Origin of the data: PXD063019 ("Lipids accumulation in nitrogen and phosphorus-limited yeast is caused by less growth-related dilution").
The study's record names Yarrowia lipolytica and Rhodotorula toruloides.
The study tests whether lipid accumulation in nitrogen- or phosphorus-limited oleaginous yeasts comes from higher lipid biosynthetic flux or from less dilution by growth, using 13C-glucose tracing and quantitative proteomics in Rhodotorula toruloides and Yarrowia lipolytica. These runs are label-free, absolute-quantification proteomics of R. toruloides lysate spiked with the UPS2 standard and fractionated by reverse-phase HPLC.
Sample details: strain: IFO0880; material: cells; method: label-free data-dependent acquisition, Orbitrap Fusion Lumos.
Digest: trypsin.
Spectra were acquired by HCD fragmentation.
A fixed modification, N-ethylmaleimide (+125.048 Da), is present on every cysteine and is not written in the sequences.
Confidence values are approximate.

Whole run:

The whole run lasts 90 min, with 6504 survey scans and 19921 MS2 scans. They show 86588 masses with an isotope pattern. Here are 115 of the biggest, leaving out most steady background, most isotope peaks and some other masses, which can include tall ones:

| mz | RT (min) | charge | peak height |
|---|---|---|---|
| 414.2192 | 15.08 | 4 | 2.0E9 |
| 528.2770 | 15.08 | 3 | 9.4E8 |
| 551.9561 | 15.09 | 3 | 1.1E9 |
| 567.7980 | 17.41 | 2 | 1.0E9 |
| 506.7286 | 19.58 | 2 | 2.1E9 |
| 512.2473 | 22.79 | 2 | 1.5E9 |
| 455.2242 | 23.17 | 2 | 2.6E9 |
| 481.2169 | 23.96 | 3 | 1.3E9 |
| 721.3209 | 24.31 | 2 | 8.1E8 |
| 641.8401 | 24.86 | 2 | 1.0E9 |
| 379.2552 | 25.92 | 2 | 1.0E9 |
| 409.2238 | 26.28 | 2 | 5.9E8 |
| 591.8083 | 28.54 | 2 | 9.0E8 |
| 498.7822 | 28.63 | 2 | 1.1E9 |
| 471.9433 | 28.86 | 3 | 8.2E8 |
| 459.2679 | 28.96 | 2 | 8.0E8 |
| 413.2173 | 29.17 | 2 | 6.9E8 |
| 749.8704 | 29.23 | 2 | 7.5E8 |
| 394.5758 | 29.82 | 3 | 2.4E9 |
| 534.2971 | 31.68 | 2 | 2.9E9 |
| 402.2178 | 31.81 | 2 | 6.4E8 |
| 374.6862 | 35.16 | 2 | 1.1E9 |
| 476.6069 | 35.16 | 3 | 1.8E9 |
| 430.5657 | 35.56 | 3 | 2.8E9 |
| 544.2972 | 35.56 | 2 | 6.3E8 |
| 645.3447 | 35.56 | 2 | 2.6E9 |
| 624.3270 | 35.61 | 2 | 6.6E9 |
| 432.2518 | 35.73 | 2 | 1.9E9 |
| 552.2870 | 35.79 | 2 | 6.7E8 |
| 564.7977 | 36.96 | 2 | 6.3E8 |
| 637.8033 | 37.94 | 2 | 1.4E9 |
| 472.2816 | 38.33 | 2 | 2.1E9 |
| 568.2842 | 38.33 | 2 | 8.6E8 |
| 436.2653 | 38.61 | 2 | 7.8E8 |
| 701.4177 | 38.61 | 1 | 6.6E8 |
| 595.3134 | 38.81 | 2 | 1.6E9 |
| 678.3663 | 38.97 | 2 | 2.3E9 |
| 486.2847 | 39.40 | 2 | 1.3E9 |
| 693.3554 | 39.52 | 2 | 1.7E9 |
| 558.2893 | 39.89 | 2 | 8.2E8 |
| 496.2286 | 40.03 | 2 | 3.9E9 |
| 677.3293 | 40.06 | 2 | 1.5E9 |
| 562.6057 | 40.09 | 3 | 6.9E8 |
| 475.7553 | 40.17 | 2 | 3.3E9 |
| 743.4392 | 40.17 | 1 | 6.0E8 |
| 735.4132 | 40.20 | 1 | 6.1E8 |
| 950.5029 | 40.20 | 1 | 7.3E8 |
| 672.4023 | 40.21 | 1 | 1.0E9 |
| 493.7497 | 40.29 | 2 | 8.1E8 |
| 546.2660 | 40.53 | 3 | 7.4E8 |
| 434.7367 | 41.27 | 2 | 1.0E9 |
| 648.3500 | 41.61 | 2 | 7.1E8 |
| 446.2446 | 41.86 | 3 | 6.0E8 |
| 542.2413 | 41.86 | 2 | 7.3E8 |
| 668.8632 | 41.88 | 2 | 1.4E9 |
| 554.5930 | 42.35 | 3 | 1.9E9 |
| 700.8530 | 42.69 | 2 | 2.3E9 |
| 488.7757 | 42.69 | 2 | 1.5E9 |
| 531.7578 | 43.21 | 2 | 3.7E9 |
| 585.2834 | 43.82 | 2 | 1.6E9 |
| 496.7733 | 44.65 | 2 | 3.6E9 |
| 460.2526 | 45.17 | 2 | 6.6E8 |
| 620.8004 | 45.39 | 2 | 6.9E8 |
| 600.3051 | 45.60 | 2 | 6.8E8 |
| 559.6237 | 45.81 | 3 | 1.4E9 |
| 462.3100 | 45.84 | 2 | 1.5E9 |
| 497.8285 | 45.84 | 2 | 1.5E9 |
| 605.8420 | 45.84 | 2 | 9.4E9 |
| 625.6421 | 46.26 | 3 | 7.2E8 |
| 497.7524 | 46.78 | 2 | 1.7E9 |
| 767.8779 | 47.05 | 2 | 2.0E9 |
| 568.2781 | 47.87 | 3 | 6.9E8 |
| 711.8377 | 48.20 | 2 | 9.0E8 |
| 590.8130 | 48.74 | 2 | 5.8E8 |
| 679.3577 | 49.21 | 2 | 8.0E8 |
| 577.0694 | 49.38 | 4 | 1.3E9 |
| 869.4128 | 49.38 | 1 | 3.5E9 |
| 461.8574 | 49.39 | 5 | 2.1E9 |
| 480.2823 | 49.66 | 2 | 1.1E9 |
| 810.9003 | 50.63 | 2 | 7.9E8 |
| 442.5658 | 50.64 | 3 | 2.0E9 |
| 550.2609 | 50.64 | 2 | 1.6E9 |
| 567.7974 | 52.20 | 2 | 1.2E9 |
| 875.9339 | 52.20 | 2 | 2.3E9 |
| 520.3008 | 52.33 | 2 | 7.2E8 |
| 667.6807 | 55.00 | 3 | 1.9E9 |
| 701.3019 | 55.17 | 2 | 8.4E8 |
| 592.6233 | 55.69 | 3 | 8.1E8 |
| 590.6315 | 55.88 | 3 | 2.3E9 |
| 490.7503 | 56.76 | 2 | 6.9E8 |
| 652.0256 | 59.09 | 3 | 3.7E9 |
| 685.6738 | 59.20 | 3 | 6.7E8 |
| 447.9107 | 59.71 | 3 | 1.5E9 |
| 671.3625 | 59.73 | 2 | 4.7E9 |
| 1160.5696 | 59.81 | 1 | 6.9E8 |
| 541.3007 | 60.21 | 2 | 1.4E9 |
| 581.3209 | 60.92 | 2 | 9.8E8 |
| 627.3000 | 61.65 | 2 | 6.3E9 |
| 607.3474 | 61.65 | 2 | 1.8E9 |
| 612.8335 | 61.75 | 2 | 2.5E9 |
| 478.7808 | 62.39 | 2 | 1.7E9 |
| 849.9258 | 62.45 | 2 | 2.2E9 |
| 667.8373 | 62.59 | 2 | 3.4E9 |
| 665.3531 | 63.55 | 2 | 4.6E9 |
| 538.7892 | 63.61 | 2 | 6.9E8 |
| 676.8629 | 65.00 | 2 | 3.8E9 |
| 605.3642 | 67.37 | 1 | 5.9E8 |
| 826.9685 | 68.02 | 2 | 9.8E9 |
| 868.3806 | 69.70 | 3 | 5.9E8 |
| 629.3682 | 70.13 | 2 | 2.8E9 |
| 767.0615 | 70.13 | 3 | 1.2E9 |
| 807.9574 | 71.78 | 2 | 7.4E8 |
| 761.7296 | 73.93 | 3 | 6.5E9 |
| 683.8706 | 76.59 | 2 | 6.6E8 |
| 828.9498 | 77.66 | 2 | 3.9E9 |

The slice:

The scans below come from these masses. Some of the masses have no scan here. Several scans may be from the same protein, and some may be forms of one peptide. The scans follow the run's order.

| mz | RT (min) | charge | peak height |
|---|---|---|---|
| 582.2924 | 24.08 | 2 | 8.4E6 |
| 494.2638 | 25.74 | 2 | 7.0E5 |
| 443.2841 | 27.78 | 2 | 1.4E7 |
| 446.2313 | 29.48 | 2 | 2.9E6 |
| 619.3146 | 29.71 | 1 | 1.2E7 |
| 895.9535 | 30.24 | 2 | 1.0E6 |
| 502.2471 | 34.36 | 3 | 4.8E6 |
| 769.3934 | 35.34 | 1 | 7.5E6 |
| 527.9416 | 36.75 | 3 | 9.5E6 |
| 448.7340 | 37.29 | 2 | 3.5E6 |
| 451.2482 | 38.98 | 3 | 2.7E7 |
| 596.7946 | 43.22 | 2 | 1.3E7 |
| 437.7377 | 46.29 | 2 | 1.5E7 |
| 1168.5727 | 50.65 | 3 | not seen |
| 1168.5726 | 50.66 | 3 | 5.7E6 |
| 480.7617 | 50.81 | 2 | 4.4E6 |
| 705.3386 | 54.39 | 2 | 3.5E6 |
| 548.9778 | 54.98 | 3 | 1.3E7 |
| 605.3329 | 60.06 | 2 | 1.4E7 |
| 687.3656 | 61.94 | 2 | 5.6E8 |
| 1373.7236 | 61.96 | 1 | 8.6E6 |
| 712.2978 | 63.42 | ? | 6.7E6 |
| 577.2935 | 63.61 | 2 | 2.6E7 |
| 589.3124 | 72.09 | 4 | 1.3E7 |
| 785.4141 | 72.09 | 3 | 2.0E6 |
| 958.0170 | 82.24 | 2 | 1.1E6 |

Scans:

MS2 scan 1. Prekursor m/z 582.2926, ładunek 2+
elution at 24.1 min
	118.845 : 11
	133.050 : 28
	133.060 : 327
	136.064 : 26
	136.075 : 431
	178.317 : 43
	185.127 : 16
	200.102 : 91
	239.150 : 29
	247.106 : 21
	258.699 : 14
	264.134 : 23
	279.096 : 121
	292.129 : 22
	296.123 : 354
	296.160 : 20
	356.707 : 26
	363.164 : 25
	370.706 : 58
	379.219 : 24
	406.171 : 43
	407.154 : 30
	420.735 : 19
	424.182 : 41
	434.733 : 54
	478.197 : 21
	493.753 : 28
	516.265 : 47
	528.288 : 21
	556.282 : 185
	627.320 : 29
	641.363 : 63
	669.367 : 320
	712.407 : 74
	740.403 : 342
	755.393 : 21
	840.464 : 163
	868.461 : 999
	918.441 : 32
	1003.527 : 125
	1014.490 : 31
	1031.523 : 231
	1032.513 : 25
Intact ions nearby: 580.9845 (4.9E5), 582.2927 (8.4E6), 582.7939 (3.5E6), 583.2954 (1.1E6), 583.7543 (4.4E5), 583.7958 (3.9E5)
Fragment matches: y1 (133.060), y2 (296.123), y3 (424.182), b5 (556.282), b6 (669.367), b7 (740.403), b7++ (370.706), b8 (868.461), b8++ (434.733), b9 (1031.523), b9++ (516.265), y2-NH3 (279.096), y3-H2O (406.171), y3-NH3 (407.154), b2-NH3 (239.150), b9-NH3 (1014.490), a5 (528.288), a7 (712.407), a8 (840.464), a9 (1003.527), int(IA) (185.127), int(AQ) (200.102), int(QY-CO) (264.134), int(QY) (292.129), int(AQY) (363.164), immonium Y (136.075)
Interpretation: VRNGEIAQYN, confident, 99%
Protein: Threonine--tRNA ligase, cytoplasmic (AAT19DRAFT_15848, A0A2T0A512)

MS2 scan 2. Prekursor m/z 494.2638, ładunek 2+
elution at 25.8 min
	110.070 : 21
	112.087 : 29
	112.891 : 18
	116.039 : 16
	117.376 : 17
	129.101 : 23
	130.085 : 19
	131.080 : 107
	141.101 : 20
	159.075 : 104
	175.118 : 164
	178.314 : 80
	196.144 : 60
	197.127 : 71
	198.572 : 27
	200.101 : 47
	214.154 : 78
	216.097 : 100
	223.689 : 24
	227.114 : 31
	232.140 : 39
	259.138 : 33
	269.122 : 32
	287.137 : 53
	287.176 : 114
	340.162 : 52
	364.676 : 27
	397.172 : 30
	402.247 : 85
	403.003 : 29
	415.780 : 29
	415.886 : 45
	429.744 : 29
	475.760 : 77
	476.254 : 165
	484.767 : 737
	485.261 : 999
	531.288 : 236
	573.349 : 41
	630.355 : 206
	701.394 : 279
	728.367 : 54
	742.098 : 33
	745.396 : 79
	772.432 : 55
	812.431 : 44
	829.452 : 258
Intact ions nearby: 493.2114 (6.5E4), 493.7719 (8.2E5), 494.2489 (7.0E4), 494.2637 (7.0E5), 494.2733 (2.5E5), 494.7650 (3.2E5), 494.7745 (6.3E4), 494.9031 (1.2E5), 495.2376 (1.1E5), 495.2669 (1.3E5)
Fragment matches: y1 (175.118), y2 (232.140), y4 (402.247), y5 (531.288), y6 (630.355), y7 (701.394), y8 (772.432), y9 (829.452), b2 (159.075), b3 (216.097), b4 (287.137), y9-NH3 (812.431), b4-H2O (269.122), b5-H2O (340.162), a2 (131.080), a4 (259.138), p-H2O++ (485.261), int(AGA) (200.101), immonium R-NH3 (112.087)
Interpretation: SAGAAVEAVGR, confident, 99%
Protein: Uroporphyrin-III C-methyltransferase (FGENESH: predicted gene_14.267, A0A0K3CUD8)

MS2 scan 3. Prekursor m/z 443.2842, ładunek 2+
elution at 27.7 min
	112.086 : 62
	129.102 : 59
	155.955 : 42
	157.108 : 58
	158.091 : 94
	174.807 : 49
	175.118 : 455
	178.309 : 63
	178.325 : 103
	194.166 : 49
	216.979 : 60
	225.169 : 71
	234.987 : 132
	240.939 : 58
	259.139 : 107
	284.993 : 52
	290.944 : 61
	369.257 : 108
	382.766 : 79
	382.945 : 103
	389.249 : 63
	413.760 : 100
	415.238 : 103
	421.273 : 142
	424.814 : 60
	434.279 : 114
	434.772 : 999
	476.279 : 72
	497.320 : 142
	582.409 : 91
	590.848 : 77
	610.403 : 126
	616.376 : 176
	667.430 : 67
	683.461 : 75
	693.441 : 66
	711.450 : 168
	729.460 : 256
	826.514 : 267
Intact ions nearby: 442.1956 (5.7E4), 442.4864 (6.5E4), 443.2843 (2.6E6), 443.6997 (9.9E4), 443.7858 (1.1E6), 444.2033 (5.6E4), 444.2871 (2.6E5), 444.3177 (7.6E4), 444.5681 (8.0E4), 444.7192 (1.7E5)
Fragment matches: y1 (175.118), y3 (389.249), y5 (616.376), y6 (729.460), b3 (369.257), b4 (497.320), b5 (610.403), b6 (711.450), y1-H2O (157.108), y1-NH3 (158.091), y2-NH3 (259.139), b6-H2O (693.441), a5 (582.409), p-H2O++ (434.279), p-NH3++ (434.772), immonium R-NH3 (112.086)
Interpretation: RLVQLTR, probable, 95%
Protein: Acyl-coenzyme A oxidase (FGENESH: predicted gene_3.13, A0A0K3CES7)

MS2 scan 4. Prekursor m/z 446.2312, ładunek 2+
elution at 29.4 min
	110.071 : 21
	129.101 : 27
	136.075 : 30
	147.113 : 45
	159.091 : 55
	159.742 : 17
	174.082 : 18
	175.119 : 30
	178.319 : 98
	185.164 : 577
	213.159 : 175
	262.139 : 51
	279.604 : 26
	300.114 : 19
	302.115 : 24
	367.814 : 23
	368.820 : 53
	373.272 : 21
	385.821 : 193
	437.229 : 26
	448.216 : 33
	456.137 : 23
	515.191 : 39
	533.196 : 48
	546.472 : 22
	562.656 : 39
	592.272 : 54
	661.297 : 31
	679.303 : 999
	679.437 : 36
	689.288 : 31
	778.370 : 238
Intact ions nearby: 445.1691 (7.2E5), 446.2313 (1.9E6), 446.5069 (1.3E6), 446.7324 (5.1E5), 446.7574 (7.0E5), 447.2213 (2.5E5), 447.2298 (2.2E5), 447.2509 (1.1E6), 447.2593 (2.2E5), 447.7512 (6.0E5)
Fragment matches: y1 (147.113), y2 (262.139), y3 (448.216), y5 (592.272), y6 (679.303), y7 (778.370), b2 (213.159), y1-H2O (129.101), y6-H2O (661.297), a2 (185.164), p-H2O++ (437.229), int(WD) (302.115), immonium W (159.091)
Interpretation: IVSGSWDK, confident, 99%
Protein: BY PROTMAP: gi|472587821|gb|EMS25317.1| phospholipase A-2-activating protein [Rhodosporidium toruloides NP11] gi|647398882|emb|CDR43145.1| RHTO0S07e08812g1_1 [Rhodosporidium toruloides] (FGENESH: predicted gene_7.296, A0A0K3CHT3)

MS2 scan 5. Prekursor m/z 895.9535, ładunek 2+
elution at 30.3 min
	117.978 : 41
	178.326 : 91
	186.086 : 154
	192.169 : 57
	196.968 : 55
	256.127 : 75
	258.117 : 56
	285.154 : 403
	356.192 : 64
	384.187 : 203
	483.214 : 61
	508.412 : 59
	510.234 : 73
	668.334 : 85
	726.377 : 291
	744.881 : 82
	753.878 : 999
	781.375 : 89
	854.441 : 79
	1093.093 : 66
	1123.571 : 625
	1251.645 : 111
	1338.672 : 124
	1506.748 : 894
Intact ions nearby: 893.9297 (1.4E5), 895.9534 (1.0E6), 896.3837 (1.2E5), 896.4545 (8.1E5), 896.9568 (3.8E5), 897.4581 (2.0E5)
Fragment matches: y7 (726.377), y8 (854.441), y11 (1123.571), y14 (1338.672), y16 (1506.748), y16++ (753.878), b2 (186.086), b3 (285.154), b8 (668.334), y16-H2O++ (744.881), int(PAS) (256.127), int(PASGA) (384.187)
Interpretation: NAVPASGAPTAQPGQEAPK, probable, 90%
Protein: Threonine--tRNA ligase, cytoplasmic (AAT19DRAFT_15848, A0A2T0A512)

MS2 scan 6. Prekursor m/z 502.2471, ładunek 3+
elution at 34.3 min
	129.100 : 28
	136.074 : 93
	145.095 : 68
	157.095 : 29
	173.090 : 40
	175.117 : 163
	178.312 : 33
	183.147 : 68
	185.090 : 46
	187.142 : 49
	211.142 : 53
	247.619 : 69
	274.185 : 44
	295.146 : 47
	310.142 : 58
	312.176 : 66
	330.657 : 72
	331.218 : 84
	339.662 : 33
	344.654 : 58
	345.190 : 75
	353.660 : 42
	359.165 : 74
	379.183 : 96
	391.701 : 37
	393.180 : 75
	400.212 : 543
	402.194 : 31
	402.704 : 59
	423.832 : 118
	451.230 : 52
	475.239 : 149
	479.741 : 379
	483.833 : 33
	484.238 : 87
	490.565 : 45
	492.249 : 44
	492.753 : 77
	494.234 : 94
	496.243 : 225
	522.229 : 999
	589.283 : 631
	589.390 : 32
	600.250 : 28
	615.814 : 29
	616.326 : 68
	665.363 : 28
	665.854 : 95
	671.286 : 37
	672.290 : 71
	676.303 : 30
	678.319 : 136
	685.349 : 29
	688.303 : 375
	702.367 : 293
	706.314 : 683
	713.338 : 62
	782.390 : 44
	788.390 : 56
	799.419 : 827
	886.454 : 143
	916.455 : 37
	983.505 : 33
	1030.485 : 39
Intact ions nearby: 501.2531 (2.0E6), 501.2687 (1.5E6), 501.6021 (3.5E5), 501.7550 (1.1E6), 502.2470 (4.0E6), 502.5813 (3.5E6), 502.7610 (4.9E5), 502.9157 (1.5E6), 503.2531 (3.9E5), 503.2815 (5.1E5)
Fragment matches: y1 (175.117), y2 (312.176), y3 (475.239), y4 (589.283), y4++ (295.146), y5 (702.367), y6 (799.419), y6++ (400.212), y7 (886.454), y8 (983.505), y8++ (492.249), b3 (359.165), b4 (522.229), b5++ (310.142), b6 (706.314), b6++ (353.660), b8 (916.455), b9 (1030.485), y5-NH3 (685.349), y6-NH3 (782.390), y6-NH3++ (391.701), b6-H2O (688.303), b6-H2O++ (344.654), b7-H2O++ (393.180), a4 (494.234), a6 (678.319), p-H2O+++ (496.243), int(PS-CO) (157.095), int(PL-CO) (183.147), int(PS) (185.090), int(PL) (211.142), immonium Y (136.074)
Interpretation: RDSYPSPLNYHR, confident, 99%
Protein: Methionine aminopeptidase (Rt10032_c16g5725, A0A511KMV2)

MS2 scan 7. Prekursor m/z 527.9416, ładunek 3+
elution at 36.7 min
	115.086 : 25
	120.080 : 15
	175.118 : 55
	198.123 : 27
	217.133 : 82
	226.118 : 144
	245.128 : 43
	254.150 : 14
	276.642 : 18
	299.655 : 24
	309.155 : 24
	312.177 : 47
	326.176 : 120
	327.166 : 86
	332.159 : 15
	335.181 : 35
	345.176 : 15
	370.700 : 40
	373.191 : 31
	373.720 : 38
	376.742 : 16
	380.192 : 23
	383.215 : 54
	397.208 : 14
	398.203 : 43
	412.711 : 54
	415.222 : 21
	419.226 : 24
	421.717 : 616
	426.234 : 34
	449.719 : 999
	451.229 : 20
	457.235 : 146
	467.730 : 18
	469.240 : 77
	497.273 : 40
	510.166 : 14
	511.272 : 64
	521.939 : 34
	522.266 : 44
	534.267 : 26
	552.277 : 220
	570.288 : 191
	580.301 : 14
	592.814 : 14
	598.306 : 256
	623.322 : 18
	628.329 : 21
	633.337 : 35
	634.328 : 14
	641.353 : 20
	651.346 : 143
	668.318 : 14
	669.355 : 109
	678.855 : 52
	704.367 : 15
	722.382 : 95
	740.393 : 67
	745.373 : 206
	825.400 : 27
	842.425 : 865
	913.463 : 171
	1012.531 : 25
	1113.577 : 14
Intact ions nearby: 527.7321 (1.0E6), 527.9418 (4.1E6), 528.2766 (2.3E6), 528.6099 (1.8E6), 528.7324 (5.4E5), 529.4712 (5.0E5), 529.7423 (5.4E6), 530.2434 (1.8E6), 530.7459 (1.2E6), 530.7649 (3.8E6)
Fragment matches: y1 (175.118), y2 (312.177), y3 (383.215), y4 (511.272), y5 (598.306), y5++ (299.655), y6 (745.373), y6++ (373.191), y7 (842.425), y7++ (421.717), y8 (913.463), y8++ (457.235), y9 (1012.531), y10 (1113.577), y11++ (592.814), y12++ (628.329), y13++ (678.855), b2 (226.118), b3 (327.166), b4 (398.203), b5 (469.240), b6 (570.288), b7 (669.355), b8 (740.393), y7-NH3 (825.400), y7-H2O++ (412.711), b3-H2O (309.155), b4-H2O (380.192), b5-H2O (451.229), b6-H2O (552.277), b7-H2O (651.346), b8-H2O (722.382), a2 (198.123), p-H2O+++ (521.939), p-NH3+++ (522.266), int(PF-CO) (217.133), int(PF) (245.128), int(PFS) (332.159), int(TAAT) (345.176), int(PFSQAH) (668.318), immonium F (120.080)
Interpretation: PQTAATVAPFSQAHR, confident, 99%
Protein: NADH dehydrogenase [ubiquinone] 1 beta subcomplex subunit 9 (FGENESH: predicted gene_12.222, A0A061ATK7)

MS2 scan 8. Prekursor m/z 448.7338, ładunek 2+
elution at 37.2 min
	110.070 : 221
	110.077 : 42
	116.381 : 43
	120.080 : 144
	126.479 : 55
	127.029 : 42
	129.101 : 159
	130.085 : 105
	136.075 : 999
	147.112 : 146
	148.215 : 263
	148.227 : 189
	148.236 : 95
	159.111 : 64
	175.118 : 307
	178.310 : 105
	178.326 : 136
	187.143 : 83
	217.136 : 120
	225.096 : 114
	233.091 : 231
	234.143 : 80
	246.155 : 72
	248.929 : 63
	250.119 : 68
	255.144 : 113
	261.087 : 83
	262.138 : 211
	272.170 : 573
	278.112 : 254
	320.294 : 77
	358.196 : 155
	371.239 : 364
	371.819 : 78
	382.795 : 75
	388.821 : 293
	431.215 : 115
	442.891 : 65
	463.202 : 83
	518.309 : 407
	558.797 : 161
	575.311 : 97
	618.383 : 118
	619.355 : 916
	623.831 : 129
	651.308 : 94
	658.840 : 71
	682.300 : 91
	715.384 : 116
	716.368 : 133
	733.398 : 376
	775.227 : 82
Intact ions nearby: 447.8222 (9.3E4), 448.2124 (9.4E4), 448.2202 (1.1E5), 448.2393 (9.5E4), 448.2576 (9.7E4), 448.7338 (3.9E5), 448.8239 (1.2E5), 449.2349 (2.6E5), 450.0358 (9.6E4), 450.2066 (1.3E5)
Fragment matches: y1 (175.118), y2 (272.170), y3 (371.239), y4 (518.309), y5 (619.355), y6 (733.398), b2 (278.112), y2-NH3 (255.144), y6-H2O (715.384), y6-NH3 (716.368), y6-H2O++ (358.196), b2-NH3 (261.087), a2 (250.119), immonium F (120.080), immonium Y (136.075)
Interpretation: YNTFVPR, confident, 99%
Protein: BY PROTMAP: gi|472586193|gb|EMS23721.1| elongation factor 3 [Rhodosporidium toruloides NP11] gi|647397721|emb|CDR40957.1| RHTO0S05e09714g1_1 [Rhodosporidium toruloides] (FGENESH: predicted gene_12.262, A0A0K3CSR9)

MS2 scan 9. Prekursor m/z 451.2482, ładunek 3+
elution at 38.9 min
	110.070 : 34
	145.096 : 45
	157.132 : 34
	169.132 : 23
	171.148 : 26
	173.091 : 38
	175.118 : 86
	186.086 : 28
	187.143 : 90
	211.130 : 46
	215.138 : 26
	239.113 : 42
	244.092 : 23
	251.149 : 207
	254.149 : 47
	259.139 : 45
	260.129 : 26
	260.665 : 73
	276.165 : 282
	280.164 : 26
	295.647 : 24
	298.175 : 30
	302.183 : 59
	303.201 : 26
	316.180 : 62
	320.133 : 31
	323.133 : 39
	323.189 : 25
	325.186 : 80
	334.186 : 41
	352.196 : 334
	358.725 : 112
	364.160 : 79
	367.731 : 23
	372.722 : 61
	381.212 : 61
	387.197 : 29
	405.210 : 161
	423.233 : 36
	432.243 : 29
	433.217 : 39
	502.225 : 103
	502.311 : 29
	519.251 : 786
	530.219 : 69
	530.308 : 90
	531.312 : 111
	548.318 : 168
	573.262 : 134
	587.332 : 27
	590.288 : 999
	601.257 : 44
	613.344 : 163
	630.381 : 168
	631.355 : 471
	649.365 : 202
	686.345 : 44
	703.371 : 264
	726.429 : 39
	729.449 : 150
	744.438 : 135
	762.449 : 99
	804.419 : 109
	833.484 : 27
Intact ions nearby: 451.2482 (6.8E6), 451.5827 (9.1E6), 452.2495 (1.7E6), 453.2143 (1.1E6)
Fragment matches: y6 (649.365), y6++ (325.186), y7 (762.449), y8 (833.484), y10++ (548.318), y12+++ (432.243), b2 (186.086), b5 (519.251), b6 (590.288), b7 (703.371), y6-H2O (631.355), y6-H2O++ (316.180), y7-H2O (744.438), y7-H2O++ (372.722), b3-H2O (239.113), b5-NH3 (502.225), b6-NH3 (573.262), b7-NH3 (686.345), int(AT-CO) (145.096), int(AT) (173.091), int(AYVA) (405.210)
Interpretation: GQAYVALSRATSK, possible, 40%; TLPSLHLQASER, unlikely, 5%; something unlisted, possible, 55%
Protein: ATP-dependent DNA helicase PIF1 (PIF1, A0A1D8N7N5, Yarrowia lipolytica), if the peptide is right

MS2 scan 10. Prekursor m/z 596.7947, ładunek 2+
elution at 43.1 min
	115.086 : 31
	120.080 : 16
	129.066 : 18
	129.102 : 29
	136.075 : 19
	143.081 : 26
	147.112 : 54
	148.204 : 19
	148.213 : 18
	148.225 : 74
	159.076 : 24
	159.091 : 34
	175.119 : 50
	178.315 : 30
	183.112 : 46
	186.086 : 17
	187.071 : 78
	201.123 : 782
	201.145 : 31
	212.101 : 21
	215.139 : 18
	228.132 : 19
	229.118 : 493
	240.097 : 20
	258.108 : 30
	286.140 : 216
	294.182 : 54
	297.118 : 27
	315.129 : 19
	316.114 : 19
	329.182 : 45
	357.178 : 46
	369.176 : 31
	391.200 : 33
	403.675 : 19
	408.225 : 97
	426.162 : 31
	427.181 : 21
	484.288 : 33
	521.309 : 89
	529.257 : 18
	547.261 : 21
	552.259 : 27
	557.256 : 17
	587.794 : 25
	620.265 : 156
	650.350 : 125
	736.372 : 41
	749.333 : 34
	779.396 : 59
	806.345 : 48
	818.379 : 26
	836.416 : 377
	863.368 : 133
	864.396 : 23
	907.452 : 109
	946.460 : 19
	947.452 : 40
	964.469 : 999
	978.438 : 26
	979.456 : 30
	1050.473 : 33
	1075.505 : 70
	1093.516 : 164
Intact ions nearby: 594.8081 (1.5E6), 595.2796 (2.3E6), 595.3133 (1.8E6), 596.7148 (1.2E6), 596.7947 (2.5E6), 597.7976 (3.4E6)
Fragment matches: y1 (147.112), y2 (294.182), y3 (408.225), y4 (521.309), y5 (650.350), y6 (779.396), y7 (836.416), y8 (907.452), y9 (964.469), y10 (1093.516), y10++ (547.261), b2 (229.118), b3 (286.140), b4 (357.178), y1-H2O (129.102), y3-NH3 (391.200), y9-H2O (946.460), y9-NH3 (947.452), y10-H2O (1075.505), a2 (201.123), a4 (329.182), p-H2O++ (587.794), int(GA) (129.066), int(EG-CO) (159.076), int(GAG) (186.086), int(EG) (187.071), int(LN) (228.132), int(EGA-H2O) (240.097), int(EGA) (258.108), int(EGAG) (315.129), int(GEE) (316.114), immonium F (120.080)
Interpretation: VEGAGEELNFK, confident, 99%
Protein: BY PROTMAP: gi|472586193|gb|EMS23721.1| elongation factor 3 [Rhodosporidium toruloides NP11] gi|647397721|emb|CDR40957.1| RHTO0S05e09714g1_1 [Rhodosporidium toruloides] (FGENESH: predicted gene_12.262, A0A0K3CSR9)

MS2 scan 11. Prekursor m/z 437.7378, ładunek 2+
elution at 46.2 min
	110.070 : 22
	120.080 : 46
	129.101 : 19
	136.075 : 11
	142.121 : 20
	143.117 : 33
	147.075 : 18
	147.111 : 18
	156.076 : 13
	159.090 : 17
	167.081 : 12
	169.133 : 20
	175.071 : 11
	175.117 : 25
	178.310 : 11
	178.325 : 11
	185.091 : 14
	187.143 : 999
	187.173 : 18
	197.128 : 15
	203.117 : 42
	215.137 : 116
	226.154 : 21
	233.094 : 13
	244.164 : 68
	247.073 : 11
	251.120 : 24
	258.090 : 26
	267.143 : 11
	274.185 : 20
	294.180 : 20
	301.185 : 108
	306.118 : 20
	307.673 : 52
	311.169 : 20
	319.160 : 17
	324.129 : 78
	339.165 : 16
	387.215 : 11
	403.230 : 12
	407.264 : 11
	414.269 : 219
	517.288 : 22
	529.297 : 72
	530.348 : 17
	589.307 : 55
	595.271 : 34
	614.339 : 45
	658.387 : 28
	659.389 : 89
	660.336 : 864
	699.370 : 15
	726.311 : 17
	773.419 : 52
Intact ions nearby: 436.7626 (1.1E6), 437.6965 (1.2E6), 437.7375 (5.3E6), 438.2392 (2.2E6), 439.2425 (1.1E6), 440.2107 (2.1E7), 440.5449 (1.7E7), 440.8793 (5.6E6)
Fragment matches: y1 (147.111), y2 (244.164), y3 (301.185), y4 (414.269), y5 (529.297), y6 (660.336), y7 (773.419), y7++ (387.215), b2 (215.137), y1-H2O (129.101), y2-H2O (226.154), b2-H2O (197.128), a2 (187.143), int(MD) (247.073)
Interpretation: TIMDIGPK, confident, 99%
Protein: Acyl-coenzyme A oxidase (FGENESH: predicted gene_3.13, A0A0K3CES7)

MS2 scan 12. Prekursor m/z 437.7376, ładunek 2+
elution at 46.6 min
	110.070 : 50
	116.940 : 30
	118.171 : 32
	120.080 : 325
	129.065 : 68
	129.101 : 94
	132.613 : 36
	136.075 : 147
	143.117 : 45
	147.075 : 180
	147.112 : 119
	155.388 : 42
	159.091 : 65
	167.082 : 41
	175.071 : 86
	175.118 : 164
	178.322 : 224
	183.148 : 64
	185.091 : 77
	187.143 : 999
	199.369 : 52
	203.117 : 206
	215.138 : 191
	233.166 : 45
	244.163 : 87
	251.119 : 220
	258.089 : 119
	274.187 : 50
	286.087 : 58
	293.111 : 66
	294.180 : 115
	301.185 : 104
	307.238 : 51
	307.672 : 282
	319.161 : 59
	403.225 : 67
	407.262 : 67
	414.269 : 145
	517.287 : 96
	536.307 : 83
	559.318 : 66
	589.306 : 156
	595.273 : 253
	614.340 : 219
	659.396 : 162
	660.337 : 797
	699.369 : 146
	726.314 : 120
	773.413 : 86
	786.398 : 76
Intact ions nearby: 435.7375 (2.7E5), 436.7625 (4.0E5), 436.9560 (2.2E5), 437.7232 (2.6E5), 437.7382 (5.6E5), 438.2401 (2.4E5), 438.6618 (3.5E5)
The same precursor as scan 11 and at about the same time. Recurring here: that scan's b2, y1, y2, y3, y4, y6 and y7.
Fragment matches: y1 (147.112), y2 (244.163), y3 (301.185), y4 (414.269), y6 (660.337), y7 (773.413), b2 (215.138), y1-H2O (129.101), a2 (187.143)
Interpretation: TIMDIGPK, confident, 98%
Protein: Acyl-coenzyme A oxidase (FGENESH: predicted gene_3.13, A0A0K3CES7)

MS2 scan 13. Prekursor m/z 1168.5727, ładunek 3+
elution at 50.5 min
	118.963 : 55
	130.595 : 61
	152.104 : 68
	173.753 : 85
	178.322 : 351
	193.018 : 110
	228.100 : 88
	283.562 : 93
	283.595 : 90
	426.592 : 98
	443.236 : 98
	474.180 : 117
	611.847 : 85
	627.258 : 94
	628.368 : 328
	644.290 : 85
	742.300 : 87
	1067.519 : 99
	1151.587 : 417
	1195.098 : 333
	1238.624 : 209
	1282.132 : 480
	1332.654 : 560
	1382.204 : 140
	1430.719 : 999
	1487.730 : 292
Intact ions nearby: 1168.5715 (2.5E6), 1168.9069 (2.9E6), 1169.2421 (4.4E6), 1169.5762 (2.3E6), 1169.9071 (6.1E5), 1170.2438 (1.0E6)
Fragment matches: y6 (628.368), y24++ (1151.587), y25++ (1195.098), y26++ (1238.624), y27++ (1282.132), y28++ (1332.654), y29++ (1382.204), y30++ (1430.719), y31++ (1487.730), b6 (644.290), b6-NH3 (627.258), int(TEEN) (474.180)
Interpretation: AVTEENPVTSSSPAARPPSSSFASTSASTAPPSVTK, probable, 90%
Protein: AAA+ ATPase domain-containing protein (AAT19DRAFT_8764, A0A2T0AI63)

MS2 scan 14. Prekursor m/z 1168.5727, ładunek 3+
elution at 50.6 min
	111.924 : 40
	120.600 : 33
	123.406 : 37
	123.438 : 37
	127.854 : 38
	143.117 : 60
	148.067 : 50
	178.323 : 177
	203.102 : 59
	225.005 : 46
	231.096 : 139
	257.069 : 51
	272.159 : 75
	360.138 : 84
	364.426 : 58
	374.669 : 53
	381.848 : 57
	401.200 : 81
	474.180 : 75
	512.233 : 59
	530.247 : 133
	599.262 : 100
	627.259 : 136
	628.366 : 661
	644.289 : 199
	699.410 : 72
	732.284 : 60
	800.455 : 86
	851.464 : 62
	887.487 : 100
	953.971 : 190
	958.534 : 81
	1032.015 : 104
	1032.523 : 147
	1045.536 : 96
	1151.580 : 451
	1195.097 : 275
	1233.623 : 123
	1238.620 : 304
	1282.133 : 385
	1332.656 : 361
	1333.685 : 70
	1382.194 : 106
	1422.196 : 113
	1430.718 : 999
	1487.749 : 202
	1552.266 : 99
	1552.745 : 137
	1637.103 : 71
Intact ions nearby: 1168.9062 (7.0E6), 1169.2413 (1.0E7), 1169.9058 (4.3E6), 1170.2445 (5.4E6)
Same precursor as scan 13 and at about the same time. The peaks in common include that scan's y24++, y25++, y26++, y27++, y28++, y29++, y30++ and y31++.
Fragment matches: y6 (628.366), y7 (699.410), y8 (800.455), y9 (887.487), y10 (958.534), y11 (1045.536), y13 (1233.623), y20++ (953.971), y21++ (1032.015), y24++ (1151.580), y25++ (1195.097), y26++ (1238.620), y27++ (1282.133), y28++ (1332.656), y29++ (1382.194), y30++ (1430.718), y31++ (1487.749), y32++ (1552.266), b3 (272.159), b4 (401.200), b5 (530.247), b6 (644.289), y30-NH3++ (1422.196), b5-H2O (512.233), b6-NH3 (627.259), a2 (143.117), int(TE-CO) (203.102), int(TE) (231.096), int(TEE) (360.138), int(TEEN) (474.180), y21++ isotope (1032.523)
Interpretation: AVTEENPVTSSSPAARPPSSSFASTSASTAPPSVTK, confident, 99%
Protein: AAA+ ATPase domain-containing protein (AAT19DRAFT_8764, A0A2T0AI63)

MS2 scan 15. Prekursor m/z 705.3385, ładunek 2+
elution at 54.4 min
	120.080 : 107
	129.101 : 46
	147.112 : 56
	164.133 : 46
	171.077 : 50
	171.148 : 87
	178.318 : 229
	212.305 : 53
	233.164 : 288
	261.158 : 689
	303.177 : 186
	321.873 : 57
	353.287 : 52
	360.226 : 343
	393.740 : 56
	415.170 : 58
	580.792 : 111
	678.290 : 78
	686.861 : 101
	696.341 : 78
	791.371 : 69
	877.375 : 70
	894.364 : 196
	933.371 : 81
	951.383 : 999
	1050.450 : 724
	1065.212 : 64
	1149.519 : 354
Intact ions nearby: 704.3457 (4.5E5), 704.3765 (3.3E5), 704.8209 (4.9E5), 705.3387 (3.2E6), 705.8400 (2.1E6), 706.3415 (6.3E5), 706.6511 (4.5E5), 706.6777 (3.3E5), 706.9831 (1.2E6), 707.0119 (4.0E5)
Fragment matches: y2 (303.177), y5 (678.290), y7 (894.364), y8 (951.383), y9 (1050.450), y10 (1149.519), b2 (261.158), b3 (360.226), y8-H2O (933.371), a2 (233.164), p-H2O++ (696.341), immonium F (120.080)
Interpretation: IFVVGSEEMDQR, confident, 99%
Protein: Threonine--tRNA ligase, cytoplasmic (AAT19DRAFT_15848, A0A2T0A512)

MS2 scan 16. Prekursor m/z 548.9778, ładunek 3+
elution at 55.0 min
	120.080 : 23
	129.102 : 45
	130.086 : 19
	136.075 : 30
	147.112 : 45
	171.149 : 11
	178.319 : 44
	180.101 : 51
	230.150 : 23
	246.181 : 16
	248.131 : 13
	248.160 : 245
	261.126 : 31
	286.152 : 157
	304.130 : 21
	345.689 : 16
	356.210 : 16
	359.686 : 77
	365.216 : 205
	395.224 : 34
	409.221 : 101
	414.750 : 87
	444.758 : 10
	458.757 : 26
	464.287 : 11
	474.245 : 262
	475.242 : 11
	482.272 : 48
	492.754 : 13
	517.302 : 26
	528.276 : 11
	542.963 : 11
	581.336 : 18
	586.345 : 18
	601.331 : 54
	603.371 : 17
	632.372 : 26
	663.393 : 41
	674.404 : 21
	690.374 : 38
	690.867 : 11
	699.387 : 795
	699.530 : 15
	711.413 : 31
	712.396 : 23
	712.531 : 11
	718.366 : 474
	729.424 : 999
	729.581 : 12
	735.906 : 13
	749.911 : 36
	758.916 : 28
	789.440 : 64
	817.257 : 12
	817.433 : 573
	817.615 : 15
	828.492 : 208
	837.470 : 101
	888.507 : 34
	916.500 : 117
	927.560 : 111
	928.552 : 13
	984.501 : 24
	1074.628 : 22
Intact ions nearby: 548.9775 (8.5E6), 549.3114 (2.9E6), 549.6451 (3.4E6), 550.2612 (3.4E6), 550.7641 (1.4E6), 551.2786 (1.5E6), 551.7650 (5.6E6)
Fragment matches: y1 (147.112), y2 (248.160), y5 (632.372), y6 (729.424), y6++ (365.216), y7 (828.492), y7++ (414.750), y8 (927.560), y8++ (464.287), y9 (1074.628), y10++ (586.345), b4 (474.245), b5++ (286.152), b6 (718.366), b6++ (359.686), b7 (817.433), b7++ (409.221), b8 (916.500), b8++ (458.757), b12++ (699.387), b13++ (749.911), y1-H2O (129.102), y1-NH3 (130.086), y2-H2O (230.150), y6-H2O (711.413), y6-NH3 (712.396), y6-H2O++ (356.210), y13-H2O++ (735.906), b12-H2O++ (690.374), b12-NH3++ (690.867), a7 (789.440), a8 (888.507), int(PLRD) (482.272), immonium F (120.080), immonium Y (136.075)
Interpretation: RGPYPFVVPLRDTK, confident, 99%
Protein: Acyl-coenzyme A oxidase (FGENESH: predicted gene_3.13, A0A0K3CES7)
Likely also present: IM(+15.99)YALTEIK, charge 2, m/z 549.30; its peaks: b2 (261.126), y5 (603.371), y6 (674.404), y7 (837.470), y8 (984.501)

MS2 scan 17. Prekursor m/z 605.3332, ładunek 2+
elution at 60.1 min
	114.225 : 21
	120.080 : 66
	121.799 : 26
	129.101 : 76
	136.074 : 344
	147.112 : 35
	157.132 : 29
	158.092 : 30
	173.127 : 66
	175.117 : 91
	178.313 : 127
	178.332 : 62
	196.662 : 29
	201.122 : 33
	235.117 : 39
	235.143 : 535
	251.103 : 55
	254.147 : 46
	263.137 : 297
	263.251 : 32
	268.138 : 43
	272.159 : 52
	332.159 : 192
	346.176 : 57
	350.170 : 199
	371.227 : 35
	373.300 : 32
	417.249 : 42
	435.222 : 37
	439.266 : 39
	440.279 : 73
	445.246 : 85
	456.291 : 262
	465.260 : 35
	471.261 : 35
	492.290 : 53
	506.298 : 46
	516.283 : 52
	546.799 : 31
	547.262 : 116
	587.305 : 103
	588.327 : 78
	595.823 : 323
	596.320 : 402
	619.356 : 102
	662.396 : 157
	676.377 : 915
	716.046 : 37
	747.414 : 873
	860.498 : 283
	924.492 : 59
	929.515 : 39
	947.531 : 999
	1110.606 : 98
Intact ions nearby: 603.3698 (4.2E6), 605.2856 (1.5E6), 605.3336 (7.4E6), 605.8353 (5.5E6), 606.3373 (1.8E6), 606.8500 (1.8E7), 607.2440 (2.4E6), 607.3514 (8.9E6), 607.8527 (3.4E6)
Fragment matches: y1 (175.117), y4 (456.291), y5 (619.356), y6 (676.377), y7 (747.414), y8 (860.498), y9 (947.531), y10 (1110.606), b2 (263.137), b3 (350.170), y1-NH3 (158.092), y4-NH3 (439.266), y9-H2O (929.515), y9-H2O++ (465.260), y10-H2O++ (546.799), b3-H2O (332.159), b4-H2O (445.246), b5-H2O (516.283), a2 (235.143), int(SL-CO) (173.127), int(SL) (201.122), int(YS) (251.103), int(SLA-H2O) (254.147), int(SLA) (272.159), int(YSLA) (435.222), immonium Y (136.074)
Interpretation: VYSLAGYPLAR, confident, 99%
Protein: Vacuolar assembling/sorting protein VPS16 (FGENESH: predicted gene_3.246, A0A0K3C891)
Likely also present: QRFDGILFGR, charge 2, m/z 604.83; its peaks: y4 (492.290), b4 (547.262), y6 (662.396), y8 (924.492)

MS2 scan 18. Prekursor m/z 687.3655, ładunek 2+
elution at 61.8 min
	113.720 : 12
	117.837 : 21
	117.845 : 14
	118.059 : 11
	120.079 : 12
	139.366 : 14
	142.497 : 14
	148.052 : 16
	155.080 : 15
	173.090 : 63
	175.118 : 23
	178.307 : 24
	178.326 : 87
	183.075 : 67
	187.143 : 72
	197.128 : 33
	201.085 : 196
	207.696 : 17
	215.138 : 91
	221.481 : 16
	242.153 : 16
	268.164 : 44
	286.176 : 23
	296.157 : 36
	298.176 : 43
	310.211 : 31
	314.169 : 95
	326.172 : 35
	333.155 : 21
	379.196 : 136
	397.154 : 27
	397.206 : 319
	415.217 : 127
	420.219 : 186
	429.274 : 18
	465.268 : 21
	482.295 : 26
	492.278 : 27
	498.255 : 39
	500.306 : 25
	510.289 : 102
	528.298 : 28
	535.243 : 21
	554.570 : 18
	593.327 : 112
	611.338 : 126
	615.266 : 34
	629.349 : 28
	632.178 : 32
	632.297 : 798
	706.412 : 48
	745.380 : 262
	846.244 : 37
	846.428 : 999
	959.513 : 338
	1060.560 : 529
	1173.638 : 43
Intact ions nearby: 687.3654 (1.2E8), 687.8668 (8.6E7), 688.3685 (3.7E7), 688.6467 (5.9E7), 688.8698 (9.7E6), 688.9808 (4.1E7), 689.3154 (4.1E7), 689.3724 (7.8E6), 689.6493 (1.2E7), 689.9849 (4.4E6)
Fragment matches: y1 (175.118), y4 (420.219), y5 (535.243), y6 (632.297), y7 (745.380), y8 (846.428), y9 (959.513), y10 (1060.560), y11 (1173.638), b2 (201.085), b3 (314.169), b4 (415.217), b5 (528.298), b6 (629.349), y6-NH3 (615.266), b2-H2O (183.075), b3-H2O (296.157), b4-H2O (397.206), b5-H2O (510.289), b6-H2O (611.338), a2 (173.090), a3 (286.176), a5 (500.306), int(IT-CO) (187.143), int(IT-H2O) (197.128), int(IT) (215.138), int(LPD) (326.172)
Interpretation: EAITITLPDGSTR, confident, 99%
Protein: Threonine--tRNA ligase, cytoplasmic (AAT19DRAFT_15848, A0A2T0A512)

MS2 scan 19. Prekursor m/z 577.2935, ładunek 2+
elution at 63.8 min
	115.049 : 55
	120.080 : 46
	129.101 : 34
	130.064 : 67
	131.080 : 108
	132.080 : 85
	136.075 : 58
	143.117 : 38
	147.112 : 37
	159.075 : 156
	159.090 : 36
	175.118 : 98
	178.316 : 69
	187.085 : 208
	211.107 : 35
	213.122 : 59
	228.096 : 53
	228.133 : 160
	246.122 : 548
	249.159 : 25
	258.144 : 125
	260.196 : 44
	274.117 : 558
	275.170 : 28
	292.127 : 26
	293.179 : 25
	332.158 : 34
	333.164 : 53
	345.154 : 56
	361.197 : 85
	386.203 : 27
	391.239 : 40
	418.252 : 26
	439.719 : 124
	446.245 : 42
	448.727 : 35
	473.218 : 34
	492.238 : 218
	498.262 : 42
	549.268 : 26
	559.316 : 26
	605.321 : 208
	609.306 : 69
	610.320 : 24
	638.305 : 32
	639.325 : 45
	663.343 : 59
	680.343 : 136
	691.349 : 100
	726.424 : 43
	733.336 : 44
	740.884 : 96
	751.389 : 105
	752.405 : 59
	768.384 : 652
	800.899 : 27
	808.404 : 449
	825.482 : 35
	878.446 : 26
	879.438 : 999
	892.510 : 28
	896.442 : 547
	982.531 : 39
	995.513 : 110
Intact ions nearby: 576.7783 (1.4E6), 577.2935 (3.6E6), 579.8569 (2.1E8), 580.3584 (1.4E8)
Fragment matches: y1 (175.118), y2 (361.197), y3 (492.238), y4 (605.321), y5 (768.384), y6 (896.442), y6++ (448.727), y7 (995.513), y7++ (498.262), b2 (159.075), b3 (258.144), b4 (386.203), b5 (549.268), a2 (131.080), immonium Y (136.075), immonium W (159.090)
Interpretation: SAVQYIMWR, confident, 99%
Protein: BY PROTMAP: gi|472586193|gb|EMS23721.1| elongation factor 3 [Rhodosporidium toruloides NP11] gi|647397721|emb|CDR40957.1| RHTO0S05e09714g1_1 [Rhodosporidium toruloides] (FGENESH: predicted gene_12.262, A0A0K3CSR9)

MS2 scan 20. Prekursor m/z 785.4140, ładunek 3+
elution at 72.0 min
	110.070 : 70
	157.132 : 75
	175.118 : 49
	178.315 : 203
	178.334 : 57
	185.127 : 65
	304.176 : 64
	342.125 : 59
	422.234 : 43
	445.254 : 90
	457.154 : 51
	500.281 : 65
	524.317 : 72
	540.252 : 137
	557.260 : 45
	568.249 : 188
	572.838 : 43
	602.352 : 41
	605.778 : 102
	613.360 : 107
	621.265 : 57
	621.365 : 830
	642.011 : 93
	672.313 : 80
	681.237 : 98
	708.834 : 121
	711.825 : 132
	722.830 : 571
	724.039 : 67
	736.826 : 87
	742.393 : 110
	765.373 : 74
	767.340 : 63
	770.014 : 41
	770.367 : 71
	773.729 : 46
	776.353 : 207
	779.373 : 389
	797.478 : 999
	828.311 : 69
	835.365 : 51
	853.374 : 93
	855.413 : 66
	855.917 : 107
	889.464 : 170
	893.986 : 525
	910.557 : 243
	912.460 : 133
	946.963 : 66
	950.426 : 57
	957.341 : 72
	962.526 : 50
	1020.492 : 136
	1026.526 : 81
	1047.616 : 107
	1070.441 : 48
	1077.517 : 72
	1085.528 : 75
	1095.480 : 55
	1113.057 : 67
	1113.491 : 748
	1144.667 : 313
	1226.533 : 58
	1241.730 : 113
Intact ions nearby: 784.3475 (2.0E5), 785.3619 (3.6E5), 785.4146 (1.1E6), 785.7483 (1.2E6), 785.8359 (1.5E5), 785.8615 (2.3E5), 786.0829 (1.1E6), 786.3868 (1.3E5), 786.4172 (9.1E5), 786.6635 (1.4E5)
Fragment matches: y1 (175.118), y7 (797.478), y8 (910.557), y9 (1047.616), y9++ (524.317), y10 (1144.667), y10++ (572.838), y11 (1241.730), y11++ (621.365), y16++ (893.986), y17++ (962.526), y19++ (1085.528), y19+++ (724.039), b2 (185.127), b5 (568.249), b8 (853.374), b9 (950.426), b10 (1113.491), b10++ (557.260), b11++ (605.778), b13++ (722.830), b14++ (779.373), b8-H2O (835.365), b10-H2O (1095.480), b14-H2O++ (770.367), a2 (157.132), a5 (540.252), int(PPHL) (445.254), immonium H (110.070)
Interpretation: ALMDHPTSPYPPHLPIALVER, confident, 99%
Protein: Uroporphyrin-III C-methyltransferase (FGENESH: predicted gene_14.267, A0A0K3CUD8)

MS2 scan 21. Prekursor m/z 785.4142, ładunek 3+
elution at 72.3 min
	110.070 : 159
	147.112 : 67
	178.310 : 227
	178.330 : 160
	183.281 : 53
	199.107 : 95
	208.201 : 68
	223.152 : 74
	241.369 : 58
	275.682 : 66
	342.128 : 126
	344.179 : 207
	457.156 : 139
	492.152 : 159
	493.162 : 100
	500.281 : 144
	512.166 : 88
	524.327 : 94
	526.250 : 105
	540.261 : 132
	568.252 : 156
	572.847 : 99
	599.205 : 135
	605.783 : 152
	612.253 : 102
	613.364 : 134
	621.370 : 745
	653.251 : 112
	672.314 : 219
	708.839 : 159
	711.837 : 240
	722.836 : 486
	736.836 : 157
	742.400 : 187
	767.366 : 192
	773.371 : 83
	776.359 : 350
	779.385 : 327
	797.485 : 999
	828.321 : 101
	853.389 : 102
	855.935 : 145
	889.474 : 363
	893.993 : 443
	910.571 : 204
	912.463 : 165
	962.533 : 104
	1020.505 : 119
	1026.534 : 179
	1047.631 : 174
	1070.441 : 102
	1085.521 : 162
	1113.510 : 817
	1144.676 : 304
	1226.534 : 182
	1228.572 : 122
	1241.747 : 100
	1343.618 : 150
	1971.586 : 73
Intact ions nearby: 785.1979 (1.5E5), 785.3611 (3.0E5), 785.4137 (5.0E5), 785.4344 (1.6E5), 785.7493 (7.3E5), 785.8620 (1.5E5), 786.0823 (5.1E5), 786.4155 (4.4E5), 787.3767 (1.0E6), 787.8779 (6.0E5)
Same precursor as scan 20 and at about the same time. The peaks in common include that scan's y9, y9++, y10, y10++, y11, y11++, y16++ and y17++.
Fragment matches: y7 (797.485), y8 (910.571), y9 (1047.631), y9++ (524.327), y10 (1144.676), y10++ (572.847), y11 (1241.747), y11++ (621.370), y16++ (893.993), y17++ (962.533), b5 (568.252), b8 (853.389), b10 (1113.510), b11++ (605.783), b13++ (722.836), b14++ (779.385), a5 (540.261), int(PT) (199.107), immonium H (110.070)
Interpretation: ALMDHPTSPYPPHLPIALVER, probable, 90%
Protein: Uroporphyrin-III C-methyltransferase (FGENESH: predicted gene_14.267, A0A0K3CUD8)

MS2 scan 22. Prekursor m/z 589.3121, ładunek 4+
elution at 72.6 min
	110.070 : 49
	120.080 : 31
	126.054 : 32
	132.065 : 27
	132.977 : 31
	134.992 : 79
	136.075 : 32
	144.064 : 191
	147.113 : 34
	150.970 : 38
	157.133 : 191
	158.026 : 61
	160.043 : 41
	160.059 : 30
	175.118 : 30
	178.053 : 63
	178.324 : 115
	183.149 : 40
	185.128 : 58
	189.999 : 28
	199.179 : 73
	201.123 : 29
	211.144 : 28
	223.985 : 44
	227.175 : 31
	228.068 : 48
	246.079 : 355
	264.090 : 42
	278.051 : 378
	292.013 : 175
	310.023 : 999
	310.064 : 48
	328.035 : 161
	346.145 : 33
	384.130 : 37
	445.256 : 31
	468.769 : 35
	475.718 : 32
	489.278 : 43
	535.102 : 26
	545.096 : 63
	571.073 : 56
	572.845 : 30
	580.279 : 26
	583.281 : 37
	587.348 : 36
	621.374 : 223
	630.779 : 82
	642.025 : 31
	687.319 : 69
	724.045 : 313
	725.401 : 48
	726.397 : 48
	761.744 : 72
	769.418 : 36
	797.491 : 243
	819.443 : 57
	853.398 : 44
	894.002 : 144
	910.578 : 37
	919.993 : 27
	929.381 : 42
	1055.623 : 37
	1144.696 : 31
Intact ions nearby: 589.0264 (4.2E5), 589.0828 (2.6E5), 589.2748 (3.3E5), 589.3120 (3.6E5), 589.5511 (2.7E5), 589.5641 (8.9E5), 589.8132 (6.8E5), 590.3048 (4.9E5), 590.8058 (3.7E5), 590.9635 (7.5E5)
Same neutral mass as scan 20, in a different charge state. The peaks in common include scan 20's b2, y1, y7, y8, y10++, y11++, y16++ and y19+++.
Fragment matches: y1 (175.118), y5 (587.348), y7 (797.491), y8 (910.578), y10 (1144.696), y10++ (572.845), y11++ (621.374), y16++ (894.002), y17+++ (642.025), y19+++ (724.045), y20+++ (761.744), b2 (185.128), b8 (853.398), b9++ (475.718), a2 (157.133), int(PPHL) (445.256), immonium H (110.070), immonium Y (136.075)
Interpretation: ALMDHPTSPYPPHLPIALVER, confident, 99%
Protein: Uroporphyrin-III C-methyltransferase (FGENESH: predicted gene_14.267, A0A0K3CUD8)

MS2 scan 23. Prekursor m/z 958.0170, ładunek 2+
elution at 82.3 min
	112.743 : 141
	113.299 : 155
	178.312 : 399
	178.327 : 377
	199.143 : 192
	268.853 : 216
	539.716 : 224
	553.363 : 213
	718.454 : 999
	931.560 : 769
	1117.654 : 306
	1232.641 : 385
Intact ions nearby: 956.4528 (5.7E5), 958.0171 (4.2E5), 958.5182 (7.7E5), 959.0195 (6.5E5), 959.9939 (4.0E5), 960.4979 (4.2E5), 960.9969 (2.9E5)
Fragment matches: y6 (718.454), y9 (931.560), y10 (1117.654), b2 (199.143)
Interpretation: VVLNEQDWGGVPYVVIK, probable, 90%
Protein: Vesicular-fusion protein SEC18 (FGENESH: predicted gene_17.193, A0A0K3CPB9)

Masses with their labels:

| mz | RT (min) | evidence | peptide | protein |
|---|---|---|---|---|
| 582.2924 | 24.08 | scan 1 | VRNGEIAQYN | Threonine--tRNA ligase, cytoplasmic (A0A2T0A512) |
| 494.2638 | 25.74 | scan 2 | SAGAAVEAVGR | Uroporphyrin-III C-methyltransferase (A0A0K3CUD8) |
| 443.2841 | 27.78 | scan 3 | RLVQLTR | Acyl-coenzyme A oxidase (A0A0K3CES7) |
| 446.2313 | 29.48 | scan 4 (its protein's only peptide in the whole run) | IVSGSWDK | BY PROTMAP: gi|472587821|gb|EMS25317.1| phospholipase A-2-activating protein [Rhodosporidium toruloides NP11] gi|647398882|emb|CDR43145.1| RHTO0S07e08812g1_1 [Rhodosporidium toruloides] (A0A0K3CHT3) (rests on one peptide) |
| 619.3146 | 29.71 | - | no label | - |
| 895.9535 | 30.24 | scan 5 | NAVPASGAPTAQPGQEAPK | Threonine--tRNA ligase, cytoplasmic (A0A2T0A512) |
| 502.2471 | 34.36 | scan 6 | RDSYPSPLNYHR | Methionine aminopeptidase (A0A511KMV2) |
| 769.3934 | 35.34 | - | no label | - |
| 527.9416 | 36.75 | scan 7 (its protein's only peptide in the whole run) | PQTAATVAPFSQAHR | NADH dehydrogenase [ubiquinone] 1 beta subcomplex subunit 9 (A0A061ATK7) (rests on one peptide) |
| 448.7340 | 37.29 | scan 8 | YNTFVPR | BY PROTMAP: gi|472586193|gb|EMS23721.1| elongation factor 3 [Rhodosporidium toruloides NP11] gi|647397721|emb|CDR40957.1| RHTO0S05e09714g1_1 [Rhodosporidium toruloides] (A0A0K3CSR9) |
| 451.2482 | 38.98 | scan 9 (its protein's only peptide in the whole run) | GQAYVALSRATSK (only a guess) | PIF1, if the peptide is right (rests on one peptide) |
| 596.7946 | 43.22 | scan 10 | VEGAGEELNFK | BY PROTMAP: gi|472586193|gb|EMS23721.1| elongation factor 3 [Rhodosporidium toruloides NP11] gi|647397721|emb|CDR40957.1| RHTO0S05e09714g1_1 [Rhodosporidium toruloides] (A0A0K3CSR9) |
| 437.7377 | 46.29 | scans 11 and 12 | TIMDIGPK | Acyl-coenzyme A oxidase (A0A0K3CES7) |
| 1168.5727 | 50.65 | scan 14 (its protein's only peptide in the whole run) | AVTEENPVTSSSPAARPPSSSFASTSASTAPPSVTK | AAA+ ATPase domain-containing protein (A0A2T0AI63) (rests on one peptide) |
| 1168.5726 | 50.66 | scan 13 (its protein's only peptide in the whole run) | AVTEENPVTSSSPAARPPSSSFASTSASTAPPSVTK | AAA+ ATPase domain-containing protein (A0A2T0AI63) (rests on one peptide) |
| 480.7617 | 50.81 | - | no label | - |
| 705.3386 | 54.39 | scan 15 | IFVVGSEEMDQR | Threonine--tRNA ligase, cytoplasmic (A0A2T0A512) |
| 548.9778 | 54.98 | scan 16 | RGPYPFVVPLRDTK | Acyl-coenzyme A oxidase (A0A0K3CES7) |
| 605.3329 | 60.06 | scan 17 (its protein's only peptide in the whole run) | VYSLAGYPLAR | Vacuolar assembling/sorting protein VPS16 (A0A0K3C891) (rests on one peptide) |
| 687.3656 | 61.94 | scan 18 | EAITITLPDGSTR | Threonine--tRNA ligase, cytoplasmic (A0A2T0A512) |
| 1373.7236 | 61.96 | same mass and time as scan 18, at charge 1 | EAITITLPDGSTR | Threonine--tRNA ligase, cytoplasmic (A0A2T0A512) |
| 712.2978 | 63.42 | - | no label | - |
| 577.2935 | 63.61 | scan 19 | SAVQYIMWR | BY PROTMAP: gi|472586193|gb|EMS23721.1| elongation factor 3 [Rhodosporidium toruloides NP11] gi|647397721|emb|CDR40957.1| RHTO0S05e09714g1_1 [Rhodosporidium toruloides] (A0A0K3CSR9) |
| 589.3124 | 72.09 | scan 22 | ALMDHPTSPYPPHLPIALVER | Uroporphyrin-III C-methyltransferase (A0A0K3CUD8) |
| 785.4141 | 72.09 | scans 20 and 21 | ALMDHPTSPYPPHLPIALVER | Uroporphyrin-III C-methyltransferase (A0A0K3CUD8) |
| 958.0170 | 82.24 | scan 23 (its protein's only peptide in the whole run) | VVLNEQDWGGVPYVVIK | Vesicular-fusion protein SEC18 (A0A0K3CPB9) (rests on one peptide) |

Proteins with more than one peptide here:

- Scans 1, 5, 15 and 18: 4 peptides of Threonine--tRNA ligase, cytoplasmic (AAT19DRAFT_15848, A0A2T0A512). These scans cover residues 59-77, 127-139, 716-725 and 727-738 of its 781 residues.
- Scans 2, 20, 21 and 22: 2 peptides of Uroporphyrin-III C-methyltransferase (FGENESH: predicted gene_14.267, A0A0K3CUD8). These scans cover residues 221-231 and 551-571 of its 673 residues.
- Scans 3, 11, 12 and 16: 3 peptides of Acyl-coenzyme A oxidase (FGENESH: predicted gene_3.13, A0A0K3CES7). These scans cover residues 91-97, 225-238 and 247-254 of its 702 residues.
- Scans 8, 10 and 19: 3 peptides of BY PROTMAP: gi|472586193|gb|EMS23721.1| elongation factor 3 [Rhodosporidium toruloides NP11] gi|647397721|emb|CDR40957.1| RHTO0S05e09714g1_1 [Rhodosporidium toruloides] (FGENESH: predicted gene_12.262, A0A0K3CSR9). These scans cover residues 769-777, 842-848 and 1031-1041 of its 1117 residues.